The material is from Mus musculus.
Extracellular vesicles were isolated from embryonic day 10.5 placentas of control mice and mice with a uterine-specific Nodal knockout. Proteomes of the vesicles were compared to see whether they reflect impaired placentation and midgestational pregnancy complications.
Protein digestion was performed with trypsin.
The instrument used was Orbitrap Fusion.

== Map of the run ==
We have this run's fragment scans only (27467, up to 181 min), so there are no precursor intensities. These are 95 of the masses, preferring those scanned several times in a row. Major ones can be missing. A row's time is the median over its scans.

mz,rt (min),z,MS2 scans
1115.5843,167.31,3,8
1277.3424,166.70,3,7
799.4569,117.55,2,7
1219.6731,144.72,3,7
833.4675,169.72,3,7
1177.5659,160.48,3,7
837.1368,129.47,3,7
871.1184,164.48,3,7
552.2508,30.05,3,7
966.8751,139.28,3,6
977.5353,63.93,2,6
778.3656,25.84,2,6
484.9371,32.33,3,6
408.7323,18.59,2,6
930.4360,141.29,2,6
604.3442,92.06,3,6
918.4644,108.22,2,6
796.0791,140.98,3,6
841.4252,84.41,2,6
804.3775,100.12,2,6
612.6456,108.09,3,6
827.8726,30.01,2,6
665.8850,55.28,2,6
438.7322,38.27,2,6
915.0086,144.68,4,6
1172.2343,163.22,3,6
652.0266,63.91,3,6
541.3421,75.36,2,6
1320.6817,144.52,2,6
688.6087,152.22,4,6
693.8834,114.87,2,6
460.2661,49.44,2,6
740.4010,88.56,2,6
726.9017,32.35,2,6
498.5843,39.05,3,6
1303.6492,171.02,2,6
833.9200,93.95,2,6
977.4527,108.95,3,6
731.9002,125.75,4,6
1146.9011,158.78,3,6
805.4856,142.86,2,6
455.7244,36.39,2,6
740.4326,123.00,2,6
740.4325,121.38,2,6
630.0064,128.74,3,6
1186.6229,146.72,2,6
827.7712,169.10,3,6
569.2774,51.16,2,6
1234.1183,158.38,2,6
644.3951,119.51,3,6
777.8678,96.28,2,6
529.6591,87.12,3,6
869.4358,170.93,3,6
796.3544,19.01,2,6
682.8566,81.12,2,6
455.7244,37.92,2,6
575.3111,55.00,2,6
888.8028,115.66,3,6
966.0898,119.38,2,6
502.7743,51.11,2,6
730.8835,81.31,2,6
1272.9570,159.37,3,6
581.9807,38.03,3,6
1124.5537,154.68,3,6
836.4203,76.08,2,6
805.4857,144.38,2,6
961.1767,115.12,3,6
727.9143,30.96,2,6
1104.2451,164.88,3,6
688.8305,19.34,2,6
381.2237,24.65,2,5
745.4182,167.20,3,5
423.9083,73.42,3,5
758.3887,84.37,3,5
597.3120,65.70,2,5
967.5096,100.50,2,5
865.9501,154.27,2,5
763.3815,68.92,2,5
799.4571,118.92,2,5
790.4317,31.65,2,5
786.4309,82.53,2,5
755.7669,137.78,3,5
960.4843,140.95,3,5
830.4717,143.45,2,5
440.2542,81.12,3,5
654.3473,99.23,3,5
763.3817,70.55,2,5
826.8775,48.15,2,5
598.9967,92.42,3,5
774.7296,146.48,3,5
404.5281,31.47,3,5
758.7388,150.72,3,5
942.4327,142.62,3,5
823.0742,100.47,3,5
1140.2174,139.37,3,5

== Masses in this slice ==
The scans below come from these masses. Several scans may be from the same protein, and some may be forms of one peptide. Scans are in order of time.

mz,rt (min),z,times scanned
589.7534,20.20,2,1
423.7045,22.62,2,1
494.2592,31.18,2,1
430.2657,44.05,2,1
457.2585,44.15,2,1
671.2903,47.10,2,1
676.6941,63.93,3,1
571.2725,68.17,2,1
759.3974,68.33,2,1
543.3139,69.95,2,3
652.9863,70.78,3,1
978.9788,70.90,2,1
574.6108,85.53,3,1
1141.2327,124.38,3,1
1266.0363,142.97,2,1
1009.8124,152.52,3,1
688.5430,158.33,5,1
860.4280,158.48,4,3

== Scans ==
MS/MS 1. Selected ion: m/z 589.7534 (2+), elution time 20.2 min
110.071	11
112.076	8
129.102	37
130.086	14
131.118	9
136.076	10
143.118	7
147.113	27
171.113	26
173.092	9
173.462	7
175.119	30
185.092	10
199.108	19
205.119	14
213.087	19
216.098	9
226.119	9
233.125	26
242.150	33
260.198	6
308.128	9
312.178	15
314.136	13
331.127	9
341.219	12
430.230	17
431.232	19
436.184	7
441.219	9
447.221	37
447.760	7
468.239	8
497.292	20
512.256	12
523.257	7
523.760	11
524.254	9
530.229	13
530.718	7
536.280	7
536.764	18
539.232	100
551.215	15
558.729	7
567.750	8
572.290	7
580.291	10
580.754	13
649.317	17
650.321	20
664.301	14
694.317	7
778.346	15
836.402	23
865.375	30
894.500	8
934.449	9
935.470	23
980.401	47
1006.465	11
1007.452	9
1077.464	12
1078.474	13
Peaks accounted for: y1-H2O at 129.102, y1-NH3 at 130.086, y1 at 147.113, a2 at 171.113, b2 at 199.108, y2 at 308.128, b3 at 314.136, y3 at 436.184, y9-H2O++ at 530.229, y9-NH3++ at 530.718, y9++ at 539.232, y4 at 551.215, parent-H2O++ at 580.754, y5 at 664.301, y6 at 778.346, y7 at 865.375, y8 at 980.401, y9 at 1077.464, y9 13C at 1078.474
Leading candidate: TPDSNLDQC[+58.0055]K - high, 90%
Source protein: High affinity cationic amino acid transporter 1 (Slc7a1, Q09143)

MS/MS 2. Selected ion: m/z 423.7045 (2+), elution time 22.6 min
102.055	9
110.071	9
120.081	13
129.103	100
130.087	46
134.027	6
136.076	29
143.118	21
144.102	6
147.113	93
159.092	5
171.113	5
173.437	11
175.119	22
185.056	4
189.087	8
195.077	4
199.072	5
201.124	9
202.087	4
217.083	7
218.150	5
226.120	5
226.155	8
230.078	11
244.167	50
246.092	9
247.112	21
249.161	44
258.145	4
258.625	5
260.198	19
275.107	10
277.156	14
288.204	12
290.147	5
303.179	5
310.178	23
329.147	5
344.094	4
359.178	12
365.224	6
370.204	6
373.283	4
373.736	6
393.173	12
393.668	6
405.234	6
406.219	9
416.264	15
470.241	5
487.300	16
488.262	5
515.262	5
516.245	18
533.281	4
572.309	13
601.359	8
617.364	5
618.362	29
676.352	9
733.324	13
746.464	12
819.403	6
Peaks accounted for: y1-H2O at 129.103, y1-NH3 at 130.087, y1 at 147.113, y2-H2O at 226.155, y2 at 244.167, a2 at 247.112, b2 at 275.107, int(VND) at 329.147, y5 at 572.309, y6 at 733.324
Leading candidate: LC[+58.0055]VNDPK - high, 90%
Source protein: Plexin-A1 (Plxna1, P70206)

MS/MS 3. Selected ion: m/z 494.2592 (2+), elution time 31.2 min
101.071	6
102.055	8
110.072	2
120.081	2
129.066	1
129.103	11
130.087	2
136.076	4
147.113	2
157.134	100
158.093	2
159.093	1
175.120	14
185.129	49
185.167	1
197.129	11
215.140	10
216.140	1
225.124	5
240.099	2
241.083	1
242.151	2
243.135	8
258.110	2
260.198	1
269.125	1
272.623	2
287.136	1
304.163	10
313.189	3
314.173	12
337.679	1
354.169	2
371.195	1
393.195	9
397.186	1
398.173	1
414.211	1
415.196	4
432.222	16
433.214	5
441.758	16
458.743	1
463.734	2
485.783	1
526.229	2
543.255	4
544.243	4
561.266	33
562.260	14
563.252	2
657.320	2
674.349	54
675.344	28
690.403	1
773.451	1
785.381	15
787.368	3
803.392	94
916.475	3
Peaks accounted for: immonium Q at 101.071, immonium E at 102.055, a2 at 157.134, y1-NH3 at 158.093, y1 at 175.120, b2 at 185.129, int(LE-CO) at 215.140, int(LE-CO) 13C at 216.140, int(LE-H2O) at 225.124, int(EQ-H2O) at 240.099, int(LE) at 243.135, int(EQ) at 258.110, y4-NH3++ at 272.623, y2-NH3 at 287.136, y2 at 304.163, b3 at 314.173, y5++ at 337.679, int(LEQ) at 371.195, y6-H2O++ at 393.195, y3-H2O at 414.211, y3-NH3 at 415.196, y3 at 432.222, y7++ at 458.743, y4-H2O at 543.255, y4-NH3 at 544.243, y4 at 561.266, y4 13C at 562.260, y5-NH3 at 657.320, y5 at 674.349, y5 13C at 675.344, y6-H2O at 785.381, y6 at 803.392, y7 at 916.475
Leading candidate: ALELEQER - very high, 98%
Source protein: Moesin (Msn, P26041) (or a close relative)

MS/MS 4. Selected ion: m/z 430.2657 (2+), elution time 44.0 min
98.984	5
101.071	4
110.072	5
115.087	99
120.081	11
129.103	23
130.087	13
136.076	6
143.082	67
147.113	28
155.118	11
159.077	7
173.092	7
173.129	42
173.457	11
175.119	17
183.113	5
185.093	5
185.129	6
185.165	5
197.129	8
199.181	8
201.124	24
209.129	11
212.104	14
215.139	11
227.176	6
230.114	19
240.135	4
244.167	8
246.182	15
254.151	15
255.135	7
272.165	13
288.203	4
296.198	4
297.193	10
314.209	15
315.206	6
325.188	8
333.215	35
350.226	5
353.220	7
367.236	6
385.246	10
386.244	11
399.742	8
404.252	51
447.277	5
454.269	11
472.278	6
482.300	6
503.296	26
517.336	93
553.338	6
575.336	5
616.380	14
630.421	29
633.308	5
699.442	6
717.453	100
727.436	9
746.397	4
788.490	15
Peaks accounted for: a2 at 115.087, y1-H2O at 129.103, y1-NH3 at 130.087, b2 at 143.082, y1 at 147.113, int(AS) at 159.077, int(SI-CO) at 173.129, int(SI-H2O) at 183.113, int(LA) at 185.129, int(IL-CO) at 199.181, int(SI) at 201.124, b3-H2O at 212.104, int(IL) at 227.176, b3 at 230.114, y2 at 246.182, int(ASI-H2O) at 254.151, int(ASI) at 272.165, int(SIL-H2O) at 296.198, int(SIL) at 314.209, y3-H2O at 315.206, b4-H2O at 325.188, y3 at 333.215, y7-H2O++ at 350.226, int(ASIL) at 385.246, y4-H2O at 386.244, y4 at 404.252, y5 at 517.336, y6 at 630.421, y7-H2O at 699.442, y7 at 717.453, y8 at 788.490
Leading candidate: AASILASVK - moderate, 65%; alternatively AASLLASVK - very low, 30%
Source protein: Splicing regulator ARVCF (Arvcf, P98203) (or a close relative)

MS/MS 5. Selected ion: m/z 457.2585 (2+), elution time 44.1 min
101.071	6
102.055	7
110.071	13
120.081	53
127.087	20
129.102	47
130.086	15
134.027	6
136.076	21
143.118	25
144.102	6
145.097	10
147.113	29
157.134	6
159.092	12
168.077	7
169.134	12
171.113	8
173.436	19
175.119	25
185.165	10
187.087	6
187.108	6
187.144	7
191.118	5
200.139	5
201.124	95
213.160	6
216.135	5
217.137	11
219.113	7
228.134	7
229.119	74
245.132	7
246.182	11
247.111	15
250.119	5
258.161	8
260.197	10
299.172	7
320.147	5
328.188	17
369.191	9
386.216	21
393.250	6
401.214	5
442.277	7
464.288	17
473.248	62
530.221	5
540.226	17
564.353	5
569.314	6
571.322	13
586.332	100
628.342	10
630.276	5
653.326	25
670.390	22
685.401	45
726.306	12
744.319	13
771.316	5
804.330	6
Peaks accounted for: y1 at 175.119, int(LV-CO) at 185.165, a2 at 201.124, int(LV) at 213.160, b2 at 229.119, b3 at 328.188, y3-NH3 at 369.191, y3 at 386.216, y4 at 473.248, y5 at 586.332, y6 at 685.401
Leading candidate: DLVLSPNR - very high, 99%
Source protein: Plexin-A1 (Plxna1, P70206)

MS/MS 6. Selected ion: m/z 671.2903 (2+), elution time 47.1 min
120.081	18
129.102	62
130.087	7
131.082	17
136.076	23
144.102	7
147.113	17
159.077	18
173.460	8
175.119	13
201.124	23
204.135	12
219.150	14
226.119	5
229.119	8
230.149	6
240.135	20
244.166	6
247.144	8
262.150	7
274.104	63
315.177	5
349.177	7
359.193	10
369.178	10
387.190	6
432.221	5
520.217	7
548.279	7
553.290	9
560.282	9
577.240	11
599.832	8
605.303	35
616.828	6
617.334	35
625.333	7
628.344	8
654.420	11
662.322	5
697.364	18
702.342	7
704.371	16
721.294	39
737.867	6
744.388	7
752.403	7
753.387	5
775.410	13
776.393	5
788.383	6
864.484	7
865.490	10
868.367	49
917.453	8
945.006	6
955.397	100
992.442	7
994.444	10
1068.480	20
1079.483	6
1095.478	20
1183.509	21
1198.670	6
Peaks accounted for: immonium F at 120.081, a2 at 131.082, b2 at 159.077, y1 at 175.119, int(LS) at 201.124, int(DL) at 229.119, b3 at 274.104, a4 at 359.193, b4-H2O at 369.178, b4 at 387.190, y3 at 432.221, y4 at 560.282, y5 at 721.294, y6 at 868.367, y7 at 955.397, y8 at 1068.480, y9 at 1183.509
Leading candidate: SADLSFC[+58.0055]QQER - high, 90%
Source protein: Thrombospondin type-1 domain-containing protein 7A (Thsd7a, Q69ZU6)

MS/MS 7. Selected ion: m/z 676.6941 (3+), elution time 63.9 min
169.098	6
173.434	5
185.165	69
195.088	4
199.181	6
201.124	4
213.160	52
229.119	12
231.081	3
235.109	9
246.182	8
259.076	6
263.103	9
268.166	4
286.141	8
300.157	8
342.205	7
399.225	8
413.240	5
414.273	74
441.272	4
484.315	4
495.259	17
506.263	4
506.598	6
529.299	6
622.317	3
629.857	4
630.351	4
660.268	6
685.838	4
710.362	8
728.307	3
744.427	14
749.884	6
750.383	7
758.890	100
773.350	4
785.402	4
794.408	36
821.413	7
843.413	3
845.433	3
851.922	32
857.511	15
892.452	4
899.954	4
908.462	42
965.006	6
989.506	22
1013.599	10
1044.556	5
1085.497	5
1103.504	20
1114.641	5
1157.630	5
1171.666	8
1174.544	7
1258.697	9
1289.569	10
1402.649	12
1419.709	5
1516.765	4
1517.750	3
Peaks accounted for: int(AP) at 169.098, a2 at 185.165, int(IS) at 201.124, b2 at 213.160, int(LD) at 229.119, int(PC[+58.0055]-CO) at 231.081, y2 at 246.182, int(PC[+58.0055]) at 259.076, int(PAV) at 268.166, int(LDA) at 300.157, int(LLD) at 342.205, int(LLDA) at 413.240, y4 at 414.273, b4 at 441.272, y5 at 529.299, y13++ at 629.857, y13++ 13C at 630.351, y14++ at 710.362, y7 at 744.427, y15-H2O++ at 749.884, y15-H2O++ 13C at 750.383, y15++ at 758.890, y16-H2O++ at 785.402, y16++ at 794.408, y17-NH3++ at 843.413, y17++ at 851.922, y8 at 857.511, y18-NH3++ at 899.954, y18++ at 908.462, y19++ at 965.006, y10 at 1013.599, y11 at 1114.641, y12 at 1171.666, y13 at 1258.697, y14 at 1419.709, y15 at 1516.765, y15 13C at 1517.750
Leading candidate: VLLDAPC[+58.0055]SGTGVISKDPAVK - high, 90%
Source protein: 28S rRNA (cytosine-C(5))-methyltransferase (Nop2, Q922K7)

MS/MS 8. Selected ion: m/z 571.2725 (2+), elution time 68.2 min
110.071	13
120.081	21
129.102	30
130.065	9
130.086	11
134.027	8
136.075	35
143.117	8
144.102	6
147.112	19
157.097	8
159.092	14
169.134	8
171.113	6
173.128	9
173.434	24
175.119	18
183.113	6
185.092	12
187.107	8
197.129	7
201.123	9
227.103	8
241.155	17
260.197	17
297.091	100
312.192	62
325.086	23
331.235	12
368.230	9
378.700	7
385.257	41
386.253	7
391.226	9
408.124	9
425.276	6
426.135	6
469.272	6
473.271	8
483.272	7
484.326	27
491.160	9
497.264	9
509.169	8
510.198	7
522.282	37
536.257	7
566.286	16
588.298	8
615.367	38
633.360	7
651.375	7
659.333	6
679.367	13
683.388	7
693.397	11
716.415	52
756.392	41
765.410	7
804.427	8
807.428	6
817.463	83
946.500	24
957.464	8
Peaks accounted for: a1 at 134.027, immonium Y at 136.075, int(VP-CO) at 169.134, y1 at 175.119, int(VP) at 197.129, a2 at 297.091, b2 at 325.086, y3-NH3 at 368.230, y3 at 385.257, y3 13C at 386.253, b3-H2O at 408.124, b3 at 426.135, y4 at 484.326, b4-H2O at 509.169, y5 at 615.367, y6 at 716.415, y7 at 817.463
Leading candidate: C[+58.0055]YTTMVPLR - high, 90%
Source protein: Immunoglobulin J chain (Jchain, P01592)

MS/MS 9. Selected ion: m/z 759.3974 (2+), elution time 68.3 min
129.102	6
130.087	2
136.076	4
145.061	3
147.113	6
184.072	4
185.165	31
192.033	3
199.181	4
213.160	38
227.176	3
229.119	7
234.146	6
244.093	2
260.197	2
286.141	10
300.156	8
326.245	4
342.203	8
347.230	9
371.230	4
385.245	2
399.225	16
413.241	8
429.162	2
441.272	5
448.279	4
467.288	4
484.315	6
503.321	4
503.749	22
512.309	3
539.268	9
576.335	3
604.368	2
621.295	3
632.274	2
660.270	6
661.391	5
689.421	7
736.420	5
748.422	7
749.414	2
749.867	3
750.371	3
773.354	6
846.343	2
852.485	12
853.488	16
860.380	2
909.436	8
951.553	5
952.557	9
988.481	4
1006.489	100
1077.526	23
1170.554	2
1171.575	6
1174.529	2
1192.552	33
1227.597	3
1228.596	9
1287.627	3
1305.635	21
Relative to scan 7, the neutral mass is about 510.28 Da lighter. Recurring here: scan 7's b2 and b4. Shifted by that mass: that scan's y7 to 234.146 (y2 here), y8 to 347.230 (y3 here), y10 to 503.321 (y5 here), y11 to 604.368 (y6 here), y12 to 661.391 (y7 here).
Peaks accounted for: y1-H2O at 129.102, y1-NH3 at 130.087, int(SG) at 145.061, y1 at 147.113, a2 at 185.165, int(LL-CO) at 199.181, b2 at 213.160, int(LL) at 227.176, int(LD) at 229.119, y2 at 234.146, int(LDA) at 300.156, b3 at 326.245, int(LLD) at 342.203, y3 at 347.230, int(TGVI) at 371.230, int(LLDA) at 413.241, b4 at 441.272, a5 at 484.315, y5 at 503.321, y10++ at 503.749, b5 at 512.309, y11++ at 539.268, y6 at 604.368, y7 at 661.391, y8 at 748.422, y8 13C at 749.414, y9 at 909.436, y10-H2O at 988.481, y10 at 1006.489, y11 at 1077.526, b12 at 1171.575, y12 at 1192.552, y13-H2O at 1287.627, y13 at 1305.635
Leading candidate: VLLDAPC[+58.0055]SGTGVISK - high, 90%
Source protein: 28S rRNA (cytosine-C(5))-methyltransferase (Nop2, Q922K7)

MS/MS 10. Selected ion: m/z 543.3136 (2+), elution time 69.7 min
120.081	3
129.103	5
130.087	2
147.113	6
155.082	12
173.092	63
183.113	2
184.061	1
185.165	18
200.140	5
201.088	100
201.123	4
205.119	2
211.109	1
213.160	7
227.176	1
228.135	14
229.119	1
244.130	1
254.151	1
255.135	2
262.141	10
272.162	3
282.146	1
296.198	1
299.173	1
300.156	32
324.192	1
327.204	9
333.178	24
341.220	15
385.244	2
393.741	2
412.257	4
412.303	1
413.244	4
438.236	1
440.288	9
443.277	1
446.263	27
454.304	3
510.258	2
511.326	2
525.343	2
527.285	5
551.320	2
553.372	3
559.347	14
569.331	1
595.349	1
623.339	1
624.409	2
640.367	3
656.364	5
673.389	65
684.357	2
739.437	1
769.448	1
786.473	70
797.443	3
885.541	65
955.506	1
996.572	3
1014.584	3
Peaks accounted for: y1-H2O at 129.103, y1-NH3 at 130.087, y1 at 147.113, a2 at 173.092, int(VI-CO) at 185.165, int(IN-CO) at 200.140, b2 at 201.088, int(EV-CO) at 201.123, int(EV-H2O) at 211.109, int(VI) at 213.160, int(IL) at 227.176, int(IN) at 228.135, int(EV) at 229.119, y2-H2O at 244.130, y2 at 262.141, a3 at 272.162, b3-H2O at 282.146, b3 at 300.156, int(VIN) at 327.204, y3 at 333.178, int(INI) at 341.220, a4 at 385.244, y7++ at 393.741, int(NILA) at 412.257, b4 at 413.244, int(VINI) at 440.288, y8++ at 443.277, y4 at 446.263, int(INIL) at 454.304, b5-NH3 at 510.258, b5 at 527.285, y5 at 559.347, b6-NH3 at 623.339, b6 at 640.367, y6-NH3 at 656.364, y6 at 673.389, y7-NH3 at 769.448, y7 at 786.473, y8 at 885.541, y9-H2O at 996.572, y9 at 1014.584
Leading candidate: AEVINILADK - very high, 99%
Source protein: Decidual PRL-related protein (Prl8a2, O54832)

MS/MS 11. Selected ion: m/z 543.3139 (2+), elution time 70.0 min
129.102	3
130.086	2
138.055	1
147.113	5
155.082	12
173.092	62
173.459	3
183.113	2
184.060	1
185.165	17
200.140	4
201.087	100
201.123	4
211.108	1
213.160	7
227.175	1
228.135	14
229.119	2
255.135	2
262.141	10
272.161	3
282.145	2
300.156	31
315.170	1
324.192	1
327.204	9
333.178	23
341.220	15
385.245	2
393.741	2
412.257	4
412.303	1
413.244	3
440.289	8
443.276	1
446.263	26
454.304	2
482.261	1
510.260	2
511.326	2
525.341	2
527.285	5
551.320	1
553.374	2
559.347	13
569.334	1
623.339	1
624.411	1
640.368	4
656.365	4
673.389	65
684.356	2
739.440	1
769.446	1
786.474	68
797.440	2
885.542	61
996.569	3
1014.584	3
Same precursor as scan 10 and at about the same time. Recurring here: scan 10's y4, y5, y6, y7, y7++, y8, y8++ and y9.
Peaks accounted for: y1-H2O at 129.102, y1-NH3 at 130.086, y1 at 147.113, a2 at 173.092, int(VI-CO) at 185.165, int(IN-CO) at 200.140, b2 at 201.087, int(EV-CO) at 201.123, int(EV-H2O) at 211.108, int(VI) at 213.160, int(IL) at 227.175, int(IN) at 228.135, int(EV) at 229.119, y2 at 262.141, a3 at 272.161, b3-H2O at 282.145, b3 at 300.156, y3-H2O at 315.170, int(VIN) at 327.204, y3 at 333.178, int(INI) at 341.220, a4 at 385.245, y7++ at 393.741, int(NILA) at 412.257, b4 at 413.244, int(VINI) at 440.289, y8++ at 443.276, y4 at 446.263, int(INIL) at 454.304, b5-NH3 at 510.260, b5 at 527.285, y5 at 559.347, b6-NH3 at 623.339, b6 at 640.368, y6-NH3 at 656.365, y6 at 673.389, y7-NH3 at 769.446, y7 at 786.474, y8 at 885.542, y9-H2O at 996.569, y9 at 1014.584
Leading candidate: AEVINILADK - very high, 99%
Source protein: Decidual PRL-related protein (Prl8a2, O54832)

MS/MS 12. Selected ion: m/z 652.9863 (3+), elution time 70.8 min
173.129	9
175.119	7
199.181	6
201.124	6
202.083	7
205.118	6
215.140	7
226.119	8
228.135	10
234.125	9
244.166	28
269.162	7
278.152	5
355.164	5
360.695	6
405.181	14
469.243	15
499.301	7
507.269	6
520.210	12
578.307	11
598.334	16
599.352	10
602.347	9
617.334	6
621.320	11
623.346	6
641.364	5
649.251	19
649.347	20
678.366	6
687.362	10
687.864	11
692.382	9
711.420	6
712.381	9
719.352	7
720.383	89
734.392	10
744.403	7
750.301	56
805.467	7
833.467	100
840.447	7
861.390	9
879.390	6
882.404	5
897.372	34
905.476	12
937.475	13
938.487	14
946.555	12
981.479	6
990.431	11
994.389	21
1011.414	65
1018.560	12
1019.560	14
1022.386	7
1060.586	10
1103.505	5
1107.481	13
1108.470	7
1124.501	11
Peaks accounted for: b2 at 228.135, y2 at 244.166, b8++ at 360.695, y3 at 405.181, b5 at 507.269, y4 at 520.210, b6 at 578.307, y5 at 649.251, b7 at 649.347, a8 at 692.382, b8 at 720.383, y6 at 750.301, a9 at 805.467, b9 at 833.467, y7 at 897.372, b10 at 946.555, y8-NH3 at 994.389, y8 at 1011.414, b11 at 1060.586, y9-NH3 at 1107.481, y9-NH3 13C at 1108.470, y9 at 1124.501
Leading candidate: VQAHAAAALINFTEDC[+58.0055]PK - high, 90%
Source protein: Importin-5 (Ipo5, Q8BKC5)

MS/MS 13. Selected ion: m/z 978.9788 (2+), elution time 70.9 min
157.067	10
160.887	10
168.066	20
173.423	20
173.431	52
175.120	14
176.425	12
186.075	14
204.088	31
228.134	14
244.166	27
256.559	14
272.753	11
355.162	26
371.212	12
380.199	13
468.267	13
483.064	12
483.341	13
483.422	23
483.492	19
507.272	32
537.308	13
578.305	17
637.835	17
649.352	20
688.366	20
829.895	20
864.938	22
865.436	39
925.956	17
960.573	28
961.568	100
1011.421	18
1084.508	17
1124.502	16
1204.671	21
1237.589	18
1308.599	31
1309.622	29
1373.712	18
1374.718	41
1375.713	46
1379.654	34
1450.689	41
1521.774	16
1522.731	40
The same neutral mass as scan 12, in a different charge state and at about the same time. Recurring here: that scan's b2, b5, b6, b7, y2, y8 and y9.
Peaks accounted for: b2 at 228.134, y2 at 244.166, b5 at 507.272, b6 at 578.305, b7 at 649.352, y15++ at 829.895, y16++ at 865.436, y8 at 1011.421, y9 at 1124.502, y10 at 1237.589, y11 at 1308.599, y11 13C at 1309.622, y12 at 1379.654, y13 at 1450.689, y14 at 1521.774
Leading candidate: VQAHAAAALINFTEDC[+58.0055]PK - high, 90%
Source protein: Importin-5 (Ipo5, Q8BKC5)

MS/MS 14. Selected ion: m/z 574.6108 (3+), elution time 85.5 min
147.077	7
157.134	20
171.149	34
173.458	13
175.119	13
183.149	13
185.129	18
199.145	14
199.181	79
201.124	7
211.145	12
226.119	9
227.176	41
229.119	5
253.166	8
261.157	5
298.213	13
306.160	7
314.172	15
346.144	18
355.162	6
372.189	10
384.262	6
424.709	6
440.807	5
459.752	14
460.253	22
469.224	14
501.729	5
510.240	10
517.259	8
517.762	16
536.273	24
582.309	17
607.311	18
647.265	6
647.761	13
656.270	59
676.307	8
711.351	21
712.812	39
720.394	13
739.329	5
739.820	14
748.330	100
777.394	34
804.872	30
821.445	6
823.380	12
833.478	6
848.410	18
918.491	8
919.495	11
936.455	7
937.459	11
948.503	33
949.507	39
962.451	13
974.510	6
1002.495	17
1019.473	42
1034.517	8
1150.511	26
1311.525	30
Peaks accounted for: int(LA-CO) at 157.134, y1 at 175.119, int(LA) at 185.129, a2 at 199.181, b2 at 227.176, b3 at 298.213, y2 at 306.160, int(ALC[+58.0055]) at 346.144, y6++ at 424.709, y3 at 469.224, y8-NH3++ at 501.729, y8++ at 510.240, y4 at 582.309, y10-H2O++ at 647.265, y10-NH3++ at 647.761, y10++ at 656.270, y5 at 711.351, y11++ at 712.812, y12-H2O++ at 739.329, y12-NH3++ at 739.820, y12++ at 748.330, y13++ at 804.872, y6 at 848.410, y7 at 962.451, y8 at 1019.473, y9 at 1150.511, y10 at 1311.525
Leading candidate: ILALC[+58.0055]MGNHELYMR - high, 90%
Source protein: Moesin (Msn, P26041) (or a close relative)

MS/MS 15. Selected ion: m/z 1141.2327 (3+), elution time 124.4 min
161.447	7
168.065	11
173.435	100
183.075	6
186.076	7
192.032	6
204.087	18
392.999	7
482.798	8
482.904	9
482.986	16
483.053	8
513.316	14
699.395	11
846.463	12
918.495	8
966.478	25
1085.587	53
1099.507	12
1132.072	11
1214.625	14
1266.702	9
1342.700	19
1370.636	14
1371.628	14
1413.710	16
Peaks accounted for: y5 at 513.316, y6 at 699.395, y7 at 846.463, b10 at 966.478, y10 at 1085.587, y11 at 1214.625, y12 at 1342.700, b14 at 1370.636, b14 13C at 1371.628, y13 at 1413.710
Leading candidate: LPGC[+58.0055]VPAAAQPGSYPALSAQAAQEPAAFWGPLAR - high, 90%
Source protein: Acetyl-coenzyme A synthetase 2-like, mitochondrial (Acss1, Q99NB1)

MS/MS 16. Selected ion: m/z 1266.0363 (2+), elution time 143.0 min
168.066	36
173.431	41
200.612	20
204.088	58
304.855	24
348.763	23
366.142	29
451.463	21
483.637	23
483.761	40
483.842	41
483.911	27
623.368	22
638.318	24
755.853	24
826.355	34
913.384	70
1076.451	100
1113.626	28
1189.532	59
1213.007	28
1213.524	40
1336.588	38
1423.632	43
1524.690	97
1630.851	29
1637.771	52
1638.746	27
Peaks accounted for: y6 at 826.355, y7 at 913.384, y8 at 1076.451, y9 at 1189.532, y20-H2O++ at 1213.524, y10 at 1336.588, y11 at 1423.632, y12 at 1524.690, y13 at 1637.771
Leading candidate: SLDDSC[+58.0055]SQLTSFLYSFC[+58.0055]QQSR - high, 90%
Source protein: Glycogen [starch] synthase, muscle (Gys1, Q9Z1E4)

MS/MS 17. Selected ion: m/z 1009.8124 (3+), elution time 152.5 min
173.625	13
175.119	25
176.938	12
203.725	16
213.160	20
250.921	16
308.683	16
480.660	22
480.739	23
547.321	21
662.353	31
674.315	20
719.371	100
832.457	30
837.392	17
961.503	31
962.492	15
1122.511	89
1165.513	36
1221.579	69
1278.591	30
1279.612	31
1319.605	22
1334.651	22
Peaks accounted for: y1 at 175.119, b2 at 213.160, y5 at 547.321, y6 at 662.353, y7 at 719.371, y8 at 832.457, y9 at 961.503, y9 13C at 962.492, y10 at 1122.511, b10 at 1165.513, y11 at 1221.579, b11 at 1278.591, b11 13C at 1279.612, y12 at 1334.651
Leading candidate: VLC[+58.0055]SPVESEYISAEQIVC[+58.0055]EIGDASTLR - high, 90%
Source protein: Plexin-A1 (Plxna1, P70206)

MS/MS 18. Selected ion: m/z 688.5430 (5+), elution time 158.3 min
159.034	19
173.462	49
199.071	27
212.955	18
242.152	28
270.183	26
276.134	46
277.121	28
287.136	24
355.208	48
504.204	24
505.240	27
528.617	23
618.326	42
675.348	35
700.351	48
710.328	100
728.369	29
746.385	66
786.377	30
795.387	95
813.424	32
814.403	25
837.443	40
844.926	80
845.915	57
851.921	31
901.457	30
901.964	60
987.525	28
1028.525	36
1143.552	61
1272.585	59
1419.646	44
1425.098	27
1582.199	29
Peaks accounted for: int(LQ) at 242.152, int(LVG) at 270.183, b2 at 276.134, int(FE) at 277.121, int(QSA) at 287.136, y3 at 355.208, b5 at 505.240, b6 at 618.326, b7 at 675.348, y6 at 700.351, y12++ at 710.328, b8-H2O at 728.369, b8 at 746.385, y14-H2O++ at 786.377, y14++ at 795.387, y7 at 813.424, y15++ at 844.926, y16++ at 901.457, y16++ 13C at 901.964, b10 at 987.525, y9 at 1028.525, y10 at 1143.552, y11 at 1272.585, y12 at 1419.646
Leading candidate: FQSAAIGALQEASEAYLVGLFEDTNLC[+58.0055]AIHAK - high, 90%
Source protein: Histone H3.3 (H3-3a, P84244) (or a close relative)

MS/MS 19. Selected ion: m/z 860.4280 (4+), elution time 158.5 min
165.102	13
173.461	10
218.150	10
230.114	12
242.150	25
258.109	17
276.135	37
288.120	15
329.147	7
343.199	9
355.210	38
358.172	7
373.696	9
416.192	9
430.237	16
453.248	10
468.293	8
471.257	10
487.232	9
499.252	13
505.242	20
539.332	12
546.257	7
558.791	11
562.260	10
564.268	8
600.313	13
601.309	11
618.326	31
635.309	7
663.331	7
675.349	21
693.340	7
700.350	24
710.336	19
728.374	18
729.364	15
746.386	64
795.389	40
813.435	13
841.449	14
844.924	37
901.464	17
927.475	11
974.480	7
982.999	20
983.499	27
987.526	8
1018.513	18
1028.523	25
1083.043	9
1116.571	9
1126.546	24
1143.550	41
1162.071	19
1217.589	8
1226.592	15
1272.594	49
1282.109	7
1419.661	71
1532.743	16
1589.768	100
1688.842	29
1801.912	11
Same neutral mass as scan 18, in a different charge state and at about the same time. The peaks in common include scan 18's y9, y10, y11, y12, y12++, y14++, y15++ and y16++.
Peaks accounted for: y2 at 218.150, int(SAA) at 230.114, int(LQ) at 242.150, int(QE) at 258.109, b2 at 276.135, int(EAS) at 288.120, int(QEA) at 329.147, int(SAAI) at 343.199, y3 at 355.210, int(QSAA) at 358.172, b4-H2O at 416.192, y4 at 468.293, b5-H2O at 487.232, b5 at 505.242, y5 at 539.332, b6-H2O at 600.313, y16+++ at 601.309, b6 at 618.326, b7 at 675.349, y6 at 700.350, y12++ at 710.336, b8-H2O at 728.374, b8-NH3 at 729.364, b8 at 746.386, y14++ at 795.389, y7 at 813.435, y15++ at 844.924, y16++ at 901.464, y8 at 927.475, y17-NH3++ at 974.480, y17++ at 982.999, y17++ 13C at 983.499, b10 at 987.526, y18++ at 1018.513, y9 at 1028.523, y19++ at 1083.043, b11 at 1116.571, y20++ at 1126.546, y10 at 1143.550, y21++ at 1162.071, y22-H2O++ at 1217.589, y22++ at 1226.592, y11 at 1272.594, y23-NH3++ at 1282.109, y12 at 1419.661, y13 at 1532.743, y14 at 1589.768, y15 at 1688.842, y16 at 1801.912
Leading candidate: FQSAAIGALQEASEAYLVGLFEDTNLC[+58.0055]AIHAK - high, 90%
Source protein: Histone H3.3 (H3-3a, P84244) (or a close relative)

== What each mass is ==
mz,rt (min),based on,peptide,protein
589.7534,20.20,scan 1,TPDSNLDQC[+58.0055]K,Slc7a1
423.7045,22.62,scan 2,LC[+58.0055]VNDPK,Plxna1
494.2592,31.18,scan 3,ALELEQER,Msn (or a close relative)
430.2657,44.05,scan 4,AASILASVK (I or L uncertain),Arvcf (or a close relative)
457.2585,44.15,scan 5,DLVLSPNR,Plxna1
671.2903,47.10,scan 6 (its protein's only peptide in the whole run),SADLSFC[+58.0055]QQER,Thsd7a (rests on one peptide)
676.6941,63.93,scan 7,VLLDAPC[+58.0055]SGTGVISKDPAVK,Nop2
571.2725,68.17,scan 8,C[+58.0055]YTTMVPLR,Jchain
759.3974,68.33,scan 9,VLLDAPC[+58.0055]SGTGVISK,Nop2
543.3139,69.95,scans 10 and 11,AEVINILADK,Prl8a2
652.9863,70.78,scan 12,VQAHAAAALINFTEDC[+58.0055]PK,Ipo5
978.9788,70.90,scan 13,VQAHAAAALINFTEDC[+58.0055]PK,Ipo5
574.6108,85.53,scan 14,ILALC[+58.0055]MGNHELYMR,Msn (or a close relative)
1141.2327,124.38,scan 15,LPGC[+58.0055]VPAAAQPGSYPALSAQAAQEPAAFWGPLAR,Acss1
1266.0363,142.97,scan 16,SLDDSC[+58.0055]SQLTSFLYSFC[+58.0055]QQSR,Gys1
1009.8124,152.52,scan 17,VLC[+58.0055]SPVESEYISAEQIVC[+58.0055]EIGDASTLR,Plxna1
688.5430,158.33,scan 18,FQSAAIGALQEASEAYLVGLFEDTNLC[+58.0055]AIHAK,H3-3a (or a close relative)
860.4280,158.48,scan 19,FQSAAIGALQEASEAYLVGLFEDTNLC[+58.0055]AIHAK,H3-3a (or a close relative)

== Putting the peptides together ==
- Scans 2, 5 and 17: 3 peptides of Plexin-A1 (Plxna1, P70206). These scans cover residues 283-289, 487-494 and 903-929 of its 1894 residues.
- Scans 3 and 14: 2 peptides of Moesin (Msn, P26041). These scans cover residues 280-293 and 372-379 of its 577 residues. Each could also come from a close relative.
- Scans 7 and 9: 2 peptides of 28S rRNA (cytosine-C(5))-methyltransferase (Nop2, Q922K7). These scans cover residues 442-461 of its 793 residues.